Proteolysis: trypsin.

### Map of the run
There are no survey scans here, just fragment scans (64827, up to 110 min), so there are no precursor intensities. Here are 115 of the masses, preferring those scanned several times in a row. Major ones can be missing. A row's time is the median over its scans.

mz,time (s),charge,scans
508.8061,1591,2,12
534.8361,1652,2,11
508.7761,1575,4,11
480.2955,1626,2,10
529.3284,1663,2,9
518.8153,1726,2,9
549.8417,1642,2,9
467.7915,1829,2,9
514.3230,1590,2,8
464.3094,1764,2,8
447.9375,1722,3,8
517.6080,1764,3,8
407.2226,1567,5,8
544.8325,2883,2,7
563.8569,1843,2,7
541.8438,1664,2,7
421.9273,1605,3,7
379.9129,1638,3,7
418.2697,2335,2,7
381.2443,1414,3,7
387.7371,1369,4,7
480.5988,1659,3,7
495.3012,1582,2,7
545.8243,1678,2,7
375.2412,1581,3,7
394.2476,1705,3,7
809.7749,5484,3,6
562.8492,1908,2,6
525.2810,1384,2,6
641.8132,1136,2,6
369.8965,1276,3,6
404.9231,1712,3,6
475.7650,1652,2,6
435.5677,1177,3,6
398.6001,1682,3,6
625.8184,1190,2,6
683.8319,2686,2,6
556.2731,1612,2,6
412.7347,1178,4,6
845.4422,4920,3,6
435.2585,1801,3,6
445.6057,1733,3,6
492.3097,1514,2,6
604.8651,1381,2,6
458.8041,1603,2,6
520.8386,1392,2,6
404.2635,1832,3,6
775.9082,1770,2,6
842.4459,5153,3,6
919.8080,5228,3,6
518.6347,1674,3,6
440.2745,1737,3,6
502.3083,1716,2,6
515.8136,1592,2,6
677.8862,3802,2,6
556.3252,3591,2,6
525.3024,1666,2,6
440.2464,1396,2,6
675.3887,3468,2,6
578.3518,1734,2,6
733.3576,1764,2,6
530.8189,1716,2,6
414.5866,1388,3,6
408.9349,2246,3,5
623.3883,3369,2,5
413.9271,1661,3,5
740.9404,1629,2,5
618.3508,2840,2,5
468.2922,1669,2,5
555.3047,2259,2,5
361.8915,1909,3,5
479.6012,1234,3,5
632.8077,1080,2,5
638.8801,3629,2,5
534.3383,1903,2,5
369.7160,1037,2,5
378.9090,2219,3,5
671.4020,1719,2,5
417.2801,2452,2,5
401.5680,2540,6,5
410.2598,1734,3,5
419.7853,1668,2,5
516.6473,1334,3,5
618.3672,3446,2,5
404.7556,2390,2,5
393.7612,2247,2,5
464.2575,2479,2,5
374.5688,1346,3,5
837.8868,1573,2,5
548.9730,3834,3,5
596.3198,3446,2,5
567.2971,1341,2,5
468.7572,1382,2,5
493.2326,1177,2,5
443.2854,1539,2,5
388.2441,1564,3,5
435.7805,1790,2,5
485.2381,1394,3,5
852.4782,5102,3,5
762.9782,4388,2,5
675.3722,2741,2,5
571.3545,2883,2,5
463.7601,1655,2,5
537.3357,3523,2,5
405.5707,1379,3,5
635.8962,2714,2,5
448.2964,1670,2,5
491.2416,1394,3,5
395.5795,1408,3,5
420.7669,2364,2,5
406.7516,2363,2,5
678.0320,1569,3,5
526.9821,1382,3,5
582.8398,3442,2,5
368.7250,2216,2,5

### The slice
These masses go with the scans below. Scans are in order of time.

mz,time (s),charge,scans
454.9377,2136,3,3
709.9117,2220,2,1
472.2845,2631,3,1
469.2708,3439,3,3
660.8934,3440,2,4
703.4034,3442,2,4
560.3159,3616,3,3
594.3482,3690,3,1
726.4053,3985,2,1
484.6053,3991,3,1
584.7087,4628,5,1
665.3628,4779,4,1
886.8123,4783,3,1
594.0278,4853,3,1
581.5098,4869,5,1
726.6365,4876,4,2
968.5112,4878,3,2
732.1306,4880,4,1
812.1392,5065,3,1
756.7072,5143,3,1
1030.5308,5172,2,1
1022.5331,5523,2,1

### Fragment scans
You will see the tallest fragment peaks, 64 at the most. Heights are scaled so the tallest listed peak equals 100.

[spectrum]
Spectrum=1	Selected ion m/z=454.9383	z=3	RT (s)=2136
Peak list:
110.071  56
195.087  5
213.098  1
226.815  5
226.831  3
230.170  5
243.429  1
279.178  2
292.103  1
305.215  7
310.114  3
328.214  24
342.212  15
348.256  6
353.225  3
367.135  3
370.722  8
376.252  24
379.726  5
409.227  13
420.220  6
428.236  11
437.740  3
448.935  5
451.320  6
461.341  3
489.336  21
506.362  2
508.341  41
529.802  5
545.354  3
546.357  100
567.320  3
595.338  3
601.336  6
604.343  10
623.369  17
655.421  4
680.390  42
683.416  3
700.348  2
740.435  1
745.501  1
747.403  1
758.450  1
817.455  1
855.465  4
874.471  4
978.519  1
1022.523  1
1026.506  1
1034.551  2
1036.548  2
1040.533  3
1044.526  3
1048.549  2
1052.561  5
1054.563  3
Peak identities: 451.320 -> y1; 508.341 -> y2; 623.369 -> y3; 680.390 -> y4; 817.455 -> y5; 409.227 -> y5^2+; 874.471 -> y6; 437.740 -> y6^2+; 376.252 -> b1; 489.336 -> b2; 546.357 -> b3; 683.416 -> b4; 342.212 -> b4^2+; 740.435 -> b5; 370.722 -> b5^2+; 855.465 -> b6; 428.236 -> b6^2+; 348.256 -> a1; 461.341 -> a2; 655.421 -> a4; 448.935 -> prec-18^3+; 195.087 -> internal GH; 310.114 -> internal HGD; 367.135 -> internal GHGD; 110.071 -> imm. H; 305.215 -> cleaved tag
Interpretation: (tmtpro)-ALGHGDGK(tmtpro) (confidence 0.99)

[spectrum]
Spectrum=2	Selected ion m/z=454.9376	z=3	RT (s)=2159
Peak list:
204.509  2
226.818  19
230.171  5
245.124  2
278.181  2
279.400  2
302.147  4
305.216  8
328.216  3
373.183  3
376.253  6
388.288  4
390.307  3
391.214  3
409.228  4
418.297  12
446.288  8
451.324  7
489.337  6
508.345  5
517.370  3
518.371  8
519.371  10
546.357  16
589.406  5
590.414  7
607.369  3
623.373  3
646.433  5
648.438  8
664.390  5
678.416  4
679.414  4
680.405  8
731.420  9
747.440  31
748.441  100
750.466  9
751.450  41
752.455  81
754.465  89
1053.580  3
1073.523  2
Same precursor as scan 1 and at about the same time. Recurring here: scan 1's b1, b2, b3, y1, y2, y3 and y5^2+.
Peak identities: 451.324 -> y1; 508.345 -> y2; 623.373 -> y3; 409.228 -> y5^2+; 376.253 -> b1; 489.337 -> b2; 546.357 -> b3; 518.371 -> a3; 305.216 -> cleaved tag
Interpretation: (tmtpro)-ALGHGDGK(tmtpro) (confidence 0.90)

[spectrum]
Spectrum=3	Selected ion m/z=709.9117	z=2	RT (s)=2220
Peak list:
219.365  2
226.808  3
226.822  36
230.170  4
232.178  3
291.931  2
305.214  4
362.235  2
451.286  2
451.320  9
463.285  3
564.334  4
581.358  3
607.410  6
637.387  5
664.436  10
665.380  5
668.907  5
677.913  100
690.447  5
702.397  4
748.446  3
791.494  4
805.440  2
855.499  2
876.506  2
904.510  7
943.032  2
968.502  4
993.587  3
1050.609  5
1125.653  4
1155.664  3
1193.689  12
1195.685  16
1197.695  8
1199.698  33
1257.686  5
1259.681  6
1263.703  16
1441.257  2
Peak identities: 451.320 -> y1; 607.410 -> y3; 855.499 -> y5; 362.235 -> b1; 463.285 -> b2; 564.334 -> b3; 665.380 -> b4; 968.502 -> b7; 690.447 -> y4-64; 791.494 -> y5-64; 993.587 -> y7-64; 805.440 -> b6-64; 904.510 -> b7-64; 637.387 -> a4; 677.913 -> prec-64^2+; 305.214 -> cleaved tag
Interpretation: (tmtpro)-GTTTM(ox)GVK(tmtpro) (confidence 0.90)

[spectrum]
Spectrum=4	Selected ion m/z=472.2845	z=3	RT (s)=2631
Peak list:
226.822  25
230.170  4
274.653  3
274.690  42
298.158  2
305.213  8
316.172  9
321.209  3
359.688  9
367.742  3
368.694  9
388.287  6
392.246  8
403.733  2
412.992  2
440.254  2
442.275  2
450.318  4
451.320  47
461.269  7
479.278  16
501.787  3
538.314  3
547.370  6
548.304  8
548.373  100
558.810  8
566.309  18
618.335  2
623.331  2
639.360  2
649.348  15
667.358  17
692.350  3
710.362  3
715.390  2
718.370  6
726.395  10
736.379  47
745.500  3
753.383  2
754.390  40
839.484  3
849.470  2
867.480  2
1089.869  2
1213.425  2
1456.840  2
Peak identities: 451.320 -> y1; 548.373 -> y2; 274.690 -> y2^2+; 392.246 -> b1; 479.278 -> b2; 566.309 -> b3; 667.358 -> b4; 754.390 -> b5; 867.480 -> b6; 461.269 -> b2-18; 548.304 -> b3-18; 649.348 -> b4-18; 736.379 -> b5-18; 849.470 -> b6-18; 538.314 -> a3; 639.360 -> a4; 726.395 -> a5; 839.484 -> a6; 305.213 -> cleaved tag
Interpretation: (tmtpro)-SSSTSIPK(tmtpro) (confidence 0.99)

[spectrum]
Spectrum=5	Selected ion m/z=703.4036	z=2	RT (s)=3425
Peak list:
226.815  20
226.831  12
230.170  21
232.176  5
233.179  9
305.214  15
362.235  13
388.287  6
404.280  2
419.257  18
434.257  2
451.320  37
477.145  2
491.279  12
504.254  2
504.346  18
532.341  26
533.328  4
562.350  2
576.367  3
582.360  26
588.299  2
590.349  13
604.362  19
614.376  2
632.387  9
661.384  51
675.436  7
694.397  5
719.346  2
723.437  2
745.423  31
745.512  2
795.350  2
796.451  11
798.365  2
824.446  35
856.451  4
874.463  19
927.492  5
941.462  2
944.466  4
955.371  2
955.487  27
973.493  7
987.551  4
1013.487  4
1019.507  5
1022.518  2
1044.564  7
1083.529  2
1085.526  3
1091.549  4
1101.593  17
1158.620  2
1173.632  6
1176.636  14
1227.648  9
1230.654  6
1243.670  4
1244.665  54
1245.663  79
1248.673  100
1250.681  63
Peak identities: 451.320 -> y1; 582.360 -> y2; 745.423 -> y3; 874.463 -> y4; 987.551 -> y5; 1044.564 -> y6; 362.235 -> b1; 419.257 -> b2; 532.341 -> b3; 661.384 -> b4; 824.446 -> b5; 955.487 -> b6; 856.451 -> y4-18; 504.346 -> a3; 796.451 -> a5; 927.492 -> a6; 694.397 -> prec-18^2+; 305.214 -> cleaved tag
Interpretation: (tmtpro)-GGIEYMK(tmtpro) (confidence 0.99)

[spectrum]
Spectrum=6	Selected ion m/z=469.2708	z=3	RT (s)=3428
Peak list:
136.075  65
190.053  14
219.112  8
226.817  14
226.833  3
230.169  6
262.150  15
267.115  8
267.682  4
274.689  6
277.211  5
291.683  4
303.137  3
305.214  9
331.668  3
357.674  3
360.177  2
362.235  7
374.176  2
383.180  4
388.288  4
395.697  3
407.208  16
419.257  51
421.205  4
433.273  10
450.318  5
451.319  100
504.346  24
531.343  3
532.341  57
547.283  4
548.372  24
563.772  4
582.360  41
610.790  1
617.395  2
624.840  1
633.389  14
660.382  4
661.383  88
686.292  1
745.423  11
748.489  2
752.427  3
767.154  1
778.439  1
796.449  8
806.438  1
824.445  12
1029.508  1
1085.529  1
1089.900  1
The same neutral mass as scan 5, at another charge and at about the same time. The peaks in common include scan 5's b1, b2, b3, b4, b5, y1, y2 and y3.
Peak identities: 451.319 -> y1; 582.360 -> y2; 291.683 -> y2^2+; 745.423 -> y3; 362.235 -> b1; 419.257 -> b2; 532.341 -> b3; 661.383 -> b4; 824.445 -> b5; 806.438 -> b5-18; 504.346 -> a3; 633.389 -> a4; 796.449 -> a5; 136.075 -> imm. Y; 305.214 -> cleaved tag
Interpretation: (tmtpro)-GGIEYMK(tmtpro) (confidence 0.99)

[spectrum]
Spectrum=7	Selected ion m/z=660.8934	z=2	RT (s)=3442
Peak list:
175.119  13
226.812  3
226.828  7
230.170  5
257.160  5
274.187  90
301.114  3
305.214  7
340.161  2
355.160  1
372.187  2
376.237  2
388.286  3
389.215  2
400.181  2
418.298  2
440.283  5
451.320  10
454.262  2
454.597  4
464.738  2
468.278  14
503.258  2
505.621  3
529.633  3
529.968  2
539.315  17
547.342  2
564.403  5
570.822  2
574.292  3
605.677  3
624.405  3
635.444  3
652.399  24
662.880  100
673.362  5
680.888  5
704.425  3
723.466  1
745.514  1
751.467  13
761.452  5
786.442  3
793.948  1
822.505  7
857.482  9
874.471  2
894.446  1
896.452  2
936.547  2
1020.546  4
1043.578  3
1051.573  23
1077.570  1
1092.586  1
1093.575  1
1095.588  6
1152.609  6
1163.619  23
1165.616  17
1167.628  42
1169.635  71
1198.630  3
Peak identities: no assignments
Interpretation: unknown

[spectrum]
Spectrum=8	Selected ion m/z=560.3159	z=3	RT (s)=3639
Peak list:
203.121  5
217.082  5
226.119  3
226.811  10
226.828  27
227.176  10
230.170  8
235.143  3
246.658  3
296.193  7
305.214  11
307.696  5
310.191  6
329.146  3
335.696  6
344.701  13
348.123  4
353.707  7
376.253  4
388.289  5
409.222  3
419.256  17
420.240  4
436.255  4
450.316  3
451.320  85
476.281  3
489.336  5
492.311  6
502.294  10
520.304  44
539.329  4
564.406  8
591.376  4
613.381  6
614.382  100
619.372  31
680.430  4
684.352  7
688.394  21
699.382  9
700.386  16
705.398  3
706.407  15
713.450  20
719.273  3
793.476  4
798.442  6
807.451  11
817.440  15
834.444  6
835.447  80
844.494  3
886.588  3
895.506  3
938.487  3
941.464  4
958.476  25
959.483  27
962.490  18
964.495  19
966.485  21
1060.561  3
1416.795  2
Peak identities: 451.320 -> y1; 614.382 -> y2; 307.696 -> y2^2+; 713.450 -> y3; 844.494 -> y4; 1060.561 -> y6; 419.256 -> b1; 520.304 -> b2; 619.372 -> b3; 706.407 -> b4; 835.447 -> b5; 966.485 -> b6; 502.294 -> b2-18; 688.394 -> b4-18; 817.440 -> b5-18; 492.311 -> a2; 591.376 -> a3; 807.451 -> a5; 938.487 -> a6; 217.082 -> internal SQ(deam); 348.123 -> internal SQ(deam)M; 305.214 -> cleaved tag
Interpretation: (tmtpro)-NTVSQ(deam)MVYK(tmtpro) (confidence 0.99)

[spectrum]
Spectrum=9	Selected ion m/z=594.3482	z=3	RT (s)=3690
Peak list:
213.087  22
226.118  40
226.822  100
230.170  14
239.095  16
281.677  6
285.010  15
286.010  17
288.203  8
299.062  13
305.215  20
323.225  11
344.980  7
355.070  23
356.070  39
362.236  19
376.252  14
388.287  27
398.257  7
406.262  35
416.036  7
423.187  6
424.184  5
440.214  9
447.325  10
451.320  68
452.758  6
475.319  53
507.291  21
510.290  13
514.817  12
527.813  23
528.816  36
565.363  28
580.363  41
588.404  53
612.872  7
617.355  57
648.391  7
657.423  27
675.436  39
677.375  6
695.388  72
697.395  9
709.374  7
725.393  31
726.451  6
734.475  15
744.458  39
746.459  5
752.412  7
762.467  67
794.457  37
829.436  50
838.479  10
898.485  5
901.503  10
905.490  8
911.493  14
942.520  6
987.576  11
Peak identities: 451.320 -> y1; 580.363 -> y2; 695.388 -> y3; 794.457 -> y4; 510.290 -> y6^2+; 362.236 -> b1; 475.319 -> b2; 588.404 -> b3; 675.436 -> b4; 762.467 -> b5; 987.576 -> b7; 281.677 -> y2-18^2+; 677.375 -> y3-18; 905.490 -> y5-17; 452.758 -> y5-18^2+; 657.423 -> b4-18; 744.458 -> b5-18; 447.325 -> a2; 734.475 -> a5; 226.118 -> internal PQ; 440.214 -> internal PQVD; 305.215 -> cleaved tag
Interpretation: (tmtpro)-GILSSPQVDEK(tmtpro) (confidence 0.99)

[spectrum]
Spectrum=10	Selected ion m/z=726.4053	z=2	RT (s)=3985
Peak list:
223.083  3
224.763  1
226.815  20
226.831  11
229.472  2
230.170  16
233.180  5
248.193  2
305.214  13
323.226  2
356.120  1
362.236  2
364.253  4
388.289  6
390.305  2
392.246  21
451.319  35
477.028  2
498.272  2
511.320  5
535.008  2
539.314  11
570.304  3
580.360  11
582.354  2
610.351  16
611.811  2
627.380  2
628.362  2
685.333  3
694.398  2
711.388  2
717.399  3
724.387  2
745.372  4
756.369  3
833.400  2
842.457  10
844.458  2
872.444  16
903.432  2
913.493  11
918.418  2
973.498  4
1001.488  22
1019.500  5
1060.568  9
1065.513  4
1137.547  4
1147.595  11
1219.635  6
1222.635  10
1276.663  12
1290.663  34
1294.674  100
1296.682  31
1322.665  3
Peak identities: 451.319 -> y1; 580.360 -> y2; 842.457 -> y4; 913.493 -> y5; 1060.568 -> y6; 392.246 -> b1; 539.314 -> b2; 610.351 -> b3; 872.444 -> b5; 1001.488 -> b6; 364.253 -> a1; 511.320 -> a2; 582.354 -> a3; 973.498 -> a6; 717.399 -> prec-18^2+; 305.214 -> cleaved tag
Interpretation: (tmtpro)-SFADFEK(tmtpro) (confidence 0.98)

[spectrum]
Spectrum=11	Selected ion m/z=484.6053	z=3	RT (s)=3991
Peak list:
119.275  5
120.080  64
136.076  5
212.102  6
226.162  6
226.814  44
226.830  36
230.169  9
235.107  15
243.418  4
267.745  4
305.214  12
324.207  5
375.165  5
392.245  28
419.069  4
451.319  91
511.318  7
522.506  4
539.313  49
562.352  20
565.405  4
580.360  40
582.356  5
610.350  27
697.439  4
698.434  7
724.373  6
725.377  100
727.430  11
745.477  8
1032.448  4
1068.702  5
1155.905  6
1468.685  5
Same neutral mass as scan 10, in a different charge state and at about the same time. Shared peaks include scan 10's b1, b2, b3, y1 and y2.
Peak identities: 451.319 -> y1; 226.162 -> y1^2+; 580.360 -> y2; 727.430 -> y3; 392.245 -> b1; 539.313 -> b2; 610.350 -> b3; 725.377 -> b4; 562.352 -> y2-18; 511.318 -> a2; 582.356 -> a3; 120.080 -> imm. F; 305.214 -> cleaved tag
Interpretation: (tmtpro)-SFADFEK(tmtpro) (confidence 0.98)

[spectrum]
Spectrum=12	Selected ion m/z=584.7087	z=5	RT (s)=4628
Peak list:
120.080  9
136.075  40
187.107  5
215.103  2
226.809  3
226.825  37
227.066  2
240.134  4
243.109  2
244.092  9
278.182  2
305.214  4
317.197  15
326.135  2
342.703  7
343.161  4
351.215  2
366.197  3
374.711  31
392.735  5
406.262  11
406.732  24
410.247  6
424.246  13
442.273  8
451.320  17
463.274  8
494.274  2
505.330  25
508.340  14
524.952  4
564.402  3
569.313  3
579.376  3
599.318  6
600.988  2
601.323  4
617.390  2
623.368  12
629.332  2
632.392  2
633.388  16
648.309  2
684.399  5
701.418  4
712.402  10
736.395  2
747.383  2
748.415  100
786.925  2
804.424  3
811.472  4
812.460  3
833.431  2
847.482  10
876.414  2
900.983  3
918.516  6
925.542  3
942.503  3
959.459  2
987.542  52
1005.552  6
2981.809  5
Peak identities: 451.320 -> y1; 508.340 -> y2; 623.368 -> y3; 442.273 -> b1; 278.182 -> b2^2+; 684.399 -> b3; 342.703 -> b3^2+; 812.460 -> b4; 406.732 -> b4^2+; 925.542 -> b5; 463.274 -> b5^2+; 569.313 -> b7^2+; 786.925 -> b11^2+; 524.952 -> b11^3+; 900.983 -> b13^2+; 600.988 -> b13^3+; 942.503 -> b14-18^2+; 343.161 -> internal NVE; 648.309 -> internal PDLAHN; 120.080 -> imm. F; 305.214 -> cleaved tag
Interpretation: (tmtpro)-HLEQLPDLAHNVETFTM(ox)DGK(tmtpro) (confidence 0.95); or (tmtpro)-HLEQLPDLSHNVETFTMDGK(tmtpro) (confidence 0.05)
Another sequence also explains some of the peaks.

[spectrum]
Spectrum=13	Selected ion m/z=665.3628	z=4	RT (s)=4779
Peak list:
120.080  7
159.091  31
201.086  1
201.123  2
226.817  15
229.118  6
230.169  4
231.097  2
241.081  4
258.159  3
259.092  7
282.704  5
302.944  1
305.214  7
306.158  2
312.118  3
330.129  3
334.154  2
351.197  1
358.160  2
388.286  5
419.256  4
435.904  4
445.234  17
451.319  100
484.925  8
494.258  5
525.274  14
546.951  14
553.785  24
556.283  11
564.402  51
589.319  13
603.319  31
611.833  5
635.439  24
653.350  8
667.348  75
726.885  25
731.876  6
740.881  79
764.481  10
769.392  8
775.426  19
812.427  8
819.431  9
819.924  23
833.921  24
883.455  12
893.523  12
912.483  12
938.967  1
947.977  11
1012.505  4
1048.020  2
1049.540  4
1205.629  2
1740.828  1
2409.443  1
Peak identities: 451.319 -> y1; 564.402 -> y2; 282.704 -> y2^2+; 635.439 -> y3; 764.481 -> y4; 893.523 -> y5; 419.256 -> b1; 775.426 -> b4; 912.483 -> b5; 1049.540 -> b6; 525.274 -> b6^2+; 553.785 -> b7^2+; 1205.629 -> b8; 603.319 -> b8^2+; 667.348 -> b9^2+; 445.234 -> b9^3+; 740.881 -> b10^2+; 494.258 -> b10^3+; 833.921 -> b11^2+; 556.283 -> b11^3+; 883.455 -> b12^2+; 947.977 -> b13^2+; 1012.505 -> b14^2+; 1048.020 -> b15^2+; 731.876 -> b10-18^2+; 938.967 -> b13-18^2+; 201.086 -> internal EA; 201.123 -> internal VE-28; 229.118 -> internal VE; 231.097 -> internal EE-28; 241.081 -> internal EE-18; 259.092 -> internal EE; 306.158 -> internal FW-28; 312.118 -> internal EEA-18; 330.129 -> internal EEA; 334.154 -> internal FW; 358.160 -> internal VEE; 120.080 -> imm. F; 159.091 -> imm. W; 305.214 -> cleaved tag
Interpretation: (tmtpro)-NIQDHHGVQFWVEEALK(tmtpro) (confidence 0.99)

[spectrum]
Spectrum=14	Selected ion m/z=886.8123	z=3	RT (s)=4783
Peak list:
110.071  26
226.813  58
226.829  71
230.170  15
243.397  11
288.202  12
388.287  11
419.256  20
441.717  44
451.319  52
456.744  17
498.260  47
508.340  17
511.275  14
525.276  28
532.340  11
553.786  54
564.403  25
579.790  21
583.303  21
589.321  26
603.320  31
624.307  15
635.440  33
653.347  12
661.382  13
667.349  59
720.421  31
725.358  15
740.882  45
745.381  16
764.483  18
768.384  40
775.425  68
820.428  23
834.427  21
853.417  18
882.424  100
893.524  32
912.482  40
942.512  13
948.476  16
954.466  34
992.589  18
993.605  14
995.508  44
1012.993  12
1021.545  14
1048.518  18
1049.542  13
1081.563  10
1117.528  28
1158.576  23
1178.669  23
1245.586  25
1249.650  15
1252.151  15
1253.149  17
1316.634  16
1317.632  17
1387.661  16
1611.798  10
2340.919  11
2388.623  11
Same neutral mass as scan 13, at another charge and at about the same time. The peaks in common include that scan's b8^2+, b9^2+, b10^2+, y1, y2, y3, y4 and y5.
Peak identities: 451.319 -> y1; 564.403 -> y2; 635.440 -> y3; 764.483 -> y4; 893.524 -> y5; 992.589 -> y6; 1178.669 -> y7; 942.512 -> y13^2+; 419.256 -> b1; 532.340 -> b2; 775.425 -> b4; 912.482 -> b5; 456.744 -> b5^2+; 1049.542 -> b6; 525.276 -> b6^2+; 553.786 -> b7^2+; 603.320 -> b8^2+; 667.349 -> b9^2+; 740.882 -> b10^2+; 1021.545 -> a6; 110.071 -> imm. H
Interpretation: (tmtpro)-NIQDHHGVQFWVEEALK(tmtpro) (confidence 0.99)
Probably mixed in: (tmtpro)-YDANNIYLAAQYTQTYNATR (3+), giving 583.303 -> b2; 624.307 -> y5; 725.358 -> y6; 768.384 -> b4; 853.417 -> y7; 882.424 -> b5; 954.466 -> y8; 995.508 -> b6; 1117.528 -> y9; 1158.576 -> b7; 1245.586 -> y10; 1387.661 -> y12

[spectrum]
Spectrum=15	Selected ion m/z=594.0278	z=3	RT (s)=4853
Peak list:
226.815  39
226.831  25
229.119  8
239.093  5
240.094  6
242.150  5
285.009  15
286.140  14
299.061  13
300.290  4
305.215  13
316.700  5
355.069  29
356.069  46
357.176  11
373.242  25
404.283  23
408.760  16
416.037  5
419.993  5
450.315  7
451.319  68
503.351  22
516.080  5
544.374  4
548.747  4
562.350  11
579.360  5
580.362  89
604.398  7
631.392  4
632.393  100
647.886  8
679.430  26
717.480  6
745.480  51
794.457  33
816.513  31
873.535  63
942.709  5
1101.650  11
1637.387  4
Peak identities: 451.319 -> y1; 580.362 -> y2; 679.430 -> y3; 794.457 -> y4; 404.283 -> b1; 503.351 -> b2; 632.393 -> b3; 745.480 -> b4; 816.513 -> b5; 873.535 -> b6; 1101.650 -> b8; 562.350 -> y2-18; 604.398 -> a3; 717.480 -> a4; 229.119 -> internal VE; 242.150 -> internal LAG; 286.140 -> internal GLD; 357.176 -> internal AGLD; 305.215 -> cleaved tag
Interpretation: (tmtpro)-VVELAGLDVEK(tmtpro) (confidence 0.99)

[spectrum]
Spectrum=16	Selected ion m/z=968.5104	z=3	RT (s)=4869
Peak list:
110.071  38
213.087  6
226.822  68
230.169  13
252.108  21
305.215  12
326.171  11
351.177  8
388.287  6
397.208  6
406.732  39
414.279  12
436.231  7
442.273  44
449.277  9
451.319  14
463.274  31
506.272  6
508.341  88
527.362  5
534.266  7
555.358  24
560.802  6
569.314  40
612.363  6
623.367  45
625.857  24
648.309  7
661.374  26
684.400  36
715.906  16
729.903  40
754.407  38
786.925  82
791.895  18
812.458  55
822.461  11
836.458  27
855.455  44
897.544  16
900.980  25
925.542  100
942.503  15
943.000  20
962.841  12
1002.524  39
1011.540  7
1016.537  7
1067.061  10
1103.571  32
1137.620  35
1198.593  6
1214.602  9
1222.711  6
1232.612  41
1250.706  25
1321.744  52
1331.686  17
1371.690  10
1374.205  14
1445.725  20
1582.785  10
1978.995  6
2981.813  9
Compared with scan 12, this peptide measures about 16.00 Da lighter. Recurring here: scan 12's b5, b5^2+, b7^2+, b11^2+, b13^2+, y1, y2 and y3.
Peak identities: 451.319 -> y1; 508.341 -> y2; 623.367 -> y3; 754.407 -> y4; 855.455 -> y5; 1002.524 -> y6; 1103.571 -> y7; 1232.612 -> y8; 1331.686 -> y9; 1445.725 -> y10; 1582.785 -> y11; 791.895 -> y11^2+; 1978.995 -> y15; 442.273 -> b1; 555.358 -> b2; 684.400 -> b3; 812.458 -> b4; 406.732 -> b4^2+; 925.542 -> b5; 463.274 -> b5^2+; 1137.620 -> b7; 569.314 -> b7^2+; 1250.706 -> b8; 625.857 -> b8^2+; 1321.744 -> b9; 661.374 -> b9^2+; 729.903 -> b10^2+; 786.925 -> b11^2+; 836.458 -> b12^2+; 900.980 -> b13^2+; 1198.593 -> b18^2+; 1214.602 -> y8-18; 560.802 -> b7-17^2+; 942.503 -> b14-18^2+; 414.279 -> a1; 527.362 -> a2; 897.544 -> a5; 1222.711 -> a8; 962.841 -> prec-17^3+; 213.087 -> internal PD; 252.108 -> internal HN; 326.171 -> internal LPD; 351.177 -> internal HNV; 397.208 -> internal PDLA; 436.231 -> internal LAHN; 534.266 -> internal PDLAH; 648.309 -> internal PDLAHN; 110.071 -> imm. H; 305.215 -> cleaved tag; 943.000 -> b14-18^2+ isotope
Interpretation: (tmtpro)-HLEQLPDLAHNVETFTMDGK(tmtpro) (confidence 0.99)

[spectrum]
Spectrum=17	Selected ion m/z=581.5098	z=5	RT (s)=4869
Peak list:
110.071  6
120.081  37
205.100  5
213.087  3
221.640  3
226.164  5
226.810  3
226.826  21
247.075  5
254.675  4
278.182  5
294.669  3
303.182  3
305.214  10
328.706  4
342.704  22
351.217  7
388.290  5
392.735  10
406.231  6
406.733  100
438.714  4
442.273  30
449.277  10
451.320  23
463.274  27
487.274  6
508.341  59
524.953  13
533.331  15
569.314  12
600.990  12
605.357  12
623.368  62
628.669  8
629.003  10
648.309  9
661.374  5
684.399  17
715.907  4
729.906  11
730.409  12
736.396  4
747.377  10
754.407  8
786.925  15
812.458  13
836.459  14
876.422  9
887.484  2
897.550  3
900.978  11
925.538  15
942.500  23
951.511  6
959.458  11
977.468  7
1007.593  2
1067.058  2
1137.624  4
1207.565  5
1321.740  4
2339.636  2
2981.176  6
Same neutral mass as scan 16, in a different charge state and at about the same time. The peaks in common include that scan's b10^2+, b11^2+, b12^2+, b13^2+, y1, y2, y3 and y4.
Peak identities: 451.320 -> y1; 226.164 -> y1^2+; 508.341 -> y2; 254.675 -> y2^2+; 623.368 -> y3; 754.407 -> y4; 442.273 -> b1; 221.640 -> b1^2+; 278.182 -> b2^2+; 684.399 -> b3; 342.704 -> b3^2+; 812.458 -> b4; 406.733 -> b4^2+; 925.538 -> b5; 463.274 -> b5^2+; 1137.624 -> b7; 569.314 -> b7^2+; 1321.740 -> b9; 661.374 -> b9^2+; 729.906 -> b10^2+; 786.925 -> b11^2+; 524.953 -> b11^3+; 836.459 -> b12^2+; 900.978 -> b13^2+; 600.990 -> b13^3+; 951.511 -> b14^2+; 605.357 -> y3-18; 303.182 -> y3-18^2+; 736.396 -> y4-18; 942.500 -> b14-18^2+; 1067.058 -> b16-17^2+; 897.550 -> a5; 213.087 -> internal PD; 247.075 -> internal MD; 648.309 -> internal PDLAHN; 110.071 -> imm. H; 120.081 -> imm. F; 305.214 -> cleaved tag; 730.409 -> b10^2+ isotope
Interpretation: (tmtpro)-HLEQLPDLAHNVETFTMDGK(tmtpro) (confidence 0.99)

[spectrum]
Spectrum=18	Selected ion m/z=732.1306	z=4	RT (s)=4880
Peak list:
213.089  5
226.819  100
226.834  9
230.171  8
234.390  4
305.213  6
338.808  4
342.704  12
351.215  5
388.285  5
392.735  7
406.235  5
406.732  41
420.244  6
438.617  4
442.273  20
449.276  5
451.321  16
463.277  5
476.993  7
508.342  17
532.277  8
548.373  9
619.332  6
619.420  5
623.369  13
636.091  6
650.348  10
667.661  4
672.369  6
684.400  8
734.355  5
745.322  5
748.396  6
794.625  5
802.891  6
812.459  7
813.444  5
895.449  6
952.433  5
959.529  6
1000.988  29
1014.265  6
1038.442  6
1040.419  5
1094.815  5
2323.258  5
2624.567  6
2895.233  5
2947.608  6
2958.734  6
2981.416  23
Peak identities: 451.321 -> y1; 508.342 -> y2; 623.369 -> y3; 734.355 -> y10^2+; 802.891 -> y11^2+; 1000.988 -> y15^2+; 667.661 -> y15^3+; 442.273 -> b1; 684.400 -> b3; 342.704 -> b3^2+; 812.459 -> b4; 406.732 -> b4^2+; 463.277 -> b5^2+; 305.213 -> cleaved tag
Interpretation: (tmtpro)-HLEQLPDLAHNVETFTMDGK(tmtpro) with a sodium ion in place of a proton (+21.982 Da); the site is not settled (confidence 0.40); or none of these (confidence 0.60)

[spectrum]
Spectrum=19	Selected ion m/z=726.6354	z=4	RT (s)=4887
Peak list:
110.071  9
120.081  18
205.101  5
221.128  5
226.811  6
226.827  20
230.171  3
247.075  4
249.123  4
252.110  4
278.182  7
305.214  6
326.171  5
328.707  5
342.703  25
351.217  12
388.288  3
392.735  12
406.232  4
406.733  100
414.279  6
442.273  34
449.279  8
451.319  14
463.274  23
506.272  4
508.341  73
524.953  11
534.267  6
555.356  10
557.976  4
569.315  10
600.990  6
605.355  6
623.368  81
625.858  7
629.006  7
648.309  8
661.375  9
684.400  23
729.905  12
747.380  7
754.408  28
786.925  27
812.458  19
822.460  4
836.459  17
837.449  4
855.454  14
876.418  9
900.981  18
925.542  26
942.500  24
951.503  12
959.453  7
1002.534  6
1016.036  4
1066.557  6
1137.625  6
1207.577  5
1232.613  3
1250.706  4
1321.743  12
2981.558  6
The same neutral mass as scan 17, in a different charge state and at about the same time. The peaks in common include that scan's b12^2+, b13^2+, b13^3+, b14^2+, y1, y2, y3 and y4.
Peak identities: 451.319 -> y1; 508.341 -> y2; 623.368 -> y3; 754.408 -> y4; 855.454 -> y5; 1232.613 -> y8; 442.273 -> b1; 555.356 -> b2; 278.182 -> b2^2+; 684.400 -> b3; 342.703 -> b3^2+; 812.458 -> b4; 406.733 -> b4^2+; 925.542 -> b5; 463.274 -> b5^2+; 1137.625 -> b7; 569.315 -> b7^2+; 1250.706 -> b8; 625.858 -> b8^2+; 1321.743 -> b9; 661.375 -> b9^2+; 729.905 -> b10^2+; 786.925 -> b11^2+; 524.953 -> b11^3+; 836.459 -> b12^2+; 557.976 -> b12^3+; 900.981 -> b13^2+; 600.990 -> b13^3+; 951.503 -> b14^2+; 605.355 -> y3-18; 837.449 -> y5-18; 942.500 -> b14-18^2+; 1016.036 -> b15-18^2+; 1066.557 -> b16-18^2+; 414.279 -> a1; 221.128 -> internal TF-28; 247.075 -> internal MD; 249.123 -> internal TF; 252.110 -> internal HN; 326.171 -> internal LPD; 534.267 -> internal PDLAH; 648.309 -> internal PDLAHN; 110.071 -> imm. H; 120.081 -> imm. F; 305.214 -> cleaved tag
Interpretation: (tmtpro)-HLEQLPDLAHNVETFTMDGK(tmtpro) (confidence 0.99)

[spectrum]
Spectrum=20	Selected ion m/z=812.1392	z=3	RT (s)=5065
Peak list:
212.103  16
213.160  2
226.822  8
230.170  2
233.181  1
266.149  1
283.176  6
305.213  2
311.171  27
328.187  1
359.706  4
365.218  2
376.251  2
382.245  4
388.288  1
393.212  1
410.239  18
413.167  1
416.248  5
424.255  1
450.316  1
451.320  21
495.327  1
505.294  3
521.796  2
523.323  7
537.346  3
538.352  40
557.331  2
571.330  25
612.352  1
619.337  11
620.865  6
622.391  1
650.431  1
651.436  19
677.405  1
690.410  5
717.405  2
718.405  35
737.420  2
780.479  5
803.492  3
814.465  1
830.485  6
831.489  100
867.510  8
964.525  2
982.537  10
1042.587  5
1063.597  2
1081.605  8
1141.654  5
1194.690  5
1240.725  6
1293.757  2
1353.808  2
Peak identities: 451.320 -> y1; 538.352 -> y2; 651.436 -> y3; 780.479 -> y4; 867.510 -> y5; 982.537 -> y6; 1081.605 -> y7; 1194.690 -> y8; 1293.757 -> y9; 376.251 -> b1; 505.294 -> b2; 619.337 -> b3; 718.405 -> b4; 831.489 -> b5; 1042.587 -> b7; 1141.654 -> b8; 1240.725 -> b9; 1353.808 -> b10; 964.525 -> y6-18; 1063.597 -> y7-18; 814.465 -> b5-17; 690.410 -> a4; 803.492 -> a5; 212.103 -> internal PN; 213.160 -> internal VI; 311.171 -> internal PNV; 328.187 -> internal IVD; 410.239 -> internal PNVV; 424.255 -> internal NVIP; 523.323 -> internal PNVVI; 622.391 -> internal PNVVIV; 305.213 -> cleaved tag
Interpretation: (tmtpro)-AENVIPNVVIVDSEISK(tmtpro) (confidence 0.99)

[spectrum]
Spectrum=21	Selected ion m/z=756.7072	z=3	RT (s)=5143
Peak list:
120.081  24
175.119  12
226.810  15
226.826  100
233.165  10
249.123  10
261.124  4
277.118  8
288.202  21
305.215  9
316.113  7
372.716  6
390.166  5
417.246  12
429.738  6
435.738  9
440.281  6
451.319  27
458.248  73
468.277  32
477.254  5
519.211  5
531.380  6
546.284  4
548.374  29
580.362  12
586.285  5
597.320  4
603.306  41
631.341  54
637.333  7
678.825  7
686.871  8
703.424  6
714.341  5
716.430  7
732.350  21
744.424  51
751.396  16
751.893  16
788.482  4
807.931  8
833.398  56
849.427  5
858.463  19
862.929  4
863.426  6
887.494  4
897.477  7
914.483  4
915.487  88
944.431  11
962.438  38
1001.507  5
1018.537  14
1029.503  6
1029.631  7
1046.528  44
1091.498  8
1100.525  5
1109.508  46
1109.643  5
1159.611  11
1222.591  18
Peak identities: 175.119 -> y1; 288.202 -> y2; 417.246 -> y3; 546.284 -> y4; 603.306 -> y5; 732.350 -> y6; 833.398 -> y7; 962.438 -> y8; 1109.508 -> y9; 1222.591 -> y10; 468.277 -> b1; 631.341 -> b2; 744.424 -> b3; 858.463 -> b4; 915.487 -> b5; 1046.528 -> b6; 1159.611 -> b7; 586.285 -> y5-17; 714.341 -> y6-18; 944.431 -> y8-18; 1091.498 -> y9-18; 897.477 -> b5-18; 1029.503 -> b6-17; 440.281 -> a1; 716.430 -> a3; 887.494 -> a5; 1018.537 -> a6; 249.123 -> internal FE-28; 277.118 -> internal FE; 316.113 -> internal EGE; 120.081 -> imm. F; 305.215 -> cleaved tag
Interpretation: (tmtpro)-YYLNGMLFETEGEELR (confidence 0.99)

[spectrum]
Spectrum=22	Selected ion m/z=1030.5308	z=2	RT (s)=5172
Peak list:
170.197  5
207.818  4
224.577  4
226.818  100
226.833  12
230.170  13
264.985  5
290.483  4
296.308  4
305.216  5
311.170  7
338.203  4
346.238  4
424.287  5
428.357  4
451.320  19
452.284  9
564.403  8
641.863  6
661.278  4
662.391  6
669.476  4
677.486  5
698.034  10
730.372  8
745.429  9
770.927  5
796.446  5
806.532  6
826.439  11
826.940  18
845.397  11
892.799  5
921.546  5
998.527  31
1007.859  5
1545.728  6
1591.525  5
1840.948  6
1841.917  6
Peak identities: 451.320 -> y1; 564.403 -> y2; 677.486 -> y3; 806.532 -> y4; 921.546 -> y5; 452.284 -> b1; 730.372 -> b3; 845.397 -> b4; 424.287 -> a1; 998.527 -> prec-64^2+; 305.216 -> cleaved tag
Interpretation: (tmtpro)-FYDDM(ox)FDELLK(tmtpro) (confidence 0.99)

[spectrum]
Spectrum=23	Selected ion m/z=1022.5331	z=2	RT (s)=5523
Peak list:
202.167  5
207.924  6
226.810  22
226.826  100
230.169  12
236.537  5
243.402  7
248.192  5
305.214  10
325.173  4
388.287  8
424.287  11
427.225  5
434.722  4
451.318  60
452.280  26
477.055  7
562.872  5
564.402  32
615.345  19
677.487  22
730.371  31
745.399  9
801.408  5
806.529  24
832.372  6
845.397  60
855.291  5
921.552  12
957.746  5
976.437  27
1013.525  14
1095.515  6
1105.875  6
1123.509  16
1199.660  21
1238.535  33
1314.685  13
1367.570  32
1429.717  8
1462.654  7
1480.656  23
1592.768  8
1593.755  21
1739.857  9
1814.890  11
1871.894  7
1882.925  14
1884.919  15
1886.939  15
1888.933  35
Compared with scan 22, the neutral mass is about 16.00 Da lighter. Shared peaks include that scan's b1, b3, b4, y1, y2, y3, y4 and y5.
Peak identities: 451.318 -> y1; 564.402 -> y2; 677.487 -> y3; 806.529 -> y4; 921.552 -> y5; 1199.660 -> y7; 1314.685 -> y8; 1429.717 -> y9; 1592.768 -> y10; 452.280 -> b1; 615.345 -> b2; 730.371 -> b3; 845.397 -> b4; 976.437 -> b5; 1123.509 -> b6; 1238.535 -> b7; 1367.570 -> b8; 1480.656 -> b9; 1593.755 -> b10; 1462.654 -> b9-18; 424.287 -> a1; 1095.515 -> a6; 1013.525 -> prec-18^2+; 305.214 -> cleaved tag
Interpretation: (tmtpro)-FYDDMFDELLK(tmtpro) (confidence 0.99)

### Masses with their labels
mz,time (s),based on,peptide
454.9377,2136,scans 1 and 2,(tmtpro)-ALGHGDGK(tmtpro)
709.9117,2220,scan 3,(tmtpro)-GTTTM(ox)GVK(tmtpro)
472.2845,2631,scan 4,(tmtpro)-SSSTSIPK(tmtpro)
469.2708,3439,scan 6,(tmtpro)-GGIEYMK(tmtpro)
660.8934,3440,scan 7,unknown
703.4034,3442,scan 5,(tmtpro)-GGIEYMK(tmtpro)
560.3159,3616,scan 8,(tmtpro)-NTVSQ(deam)MVYK(tmtpro)
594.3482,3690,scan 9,(tmtpro)-GILSSPQVDEK(tmtpro)
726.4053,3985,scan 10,(tmtpro)-SFADFEK(tmtpro)
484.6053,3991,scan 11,(tmtpro)-SFADFEK(tmtpro)
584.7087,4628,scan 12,(tmtpro)-HLEQLPDLAHNVETFTM(ox)DGK(tmtpro)
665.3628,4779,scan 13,(tmtpro)-NIQDHHGVQFWVEEALK(tmtpro)
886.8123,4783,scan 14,(tmtpro)-NIQDHHGVQFWVEEALK(tmtpro)
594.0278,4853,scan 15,(tmtpro)-VVELAGLDVEK(tmtpro)
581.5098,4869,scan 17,(tmtpro)-HLEQLPDLAHNVETFTMDGK(tmtpro)
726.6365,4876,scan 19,(tmtpro)-HLEQLPDLAHNVETFTMDGK(tmtpro)
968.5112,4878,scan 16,(tmtpro)-HLEQLPDLAHNVETFTMDGK(tmtpro)
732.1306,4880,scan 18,"(tmtpro)-HLEQLPDLAHNVETFTMDGK(tmtpro) plus a sodium ion in place of a proton (+21.982 Da), site not determined (only a guess)"
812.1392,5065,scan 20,(tmtpro)-AENVIPNVVIVDSEISK(tmtpro)
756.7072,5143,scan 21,(tmtpro)-YYLNGMLFETEGEELR
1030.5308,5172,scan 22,(tmtpro)-FYDDM(ox)FDELLK(tmtpro)
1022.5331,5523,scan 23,(tmtpro)-FYDDMFDELLK(tmtpro)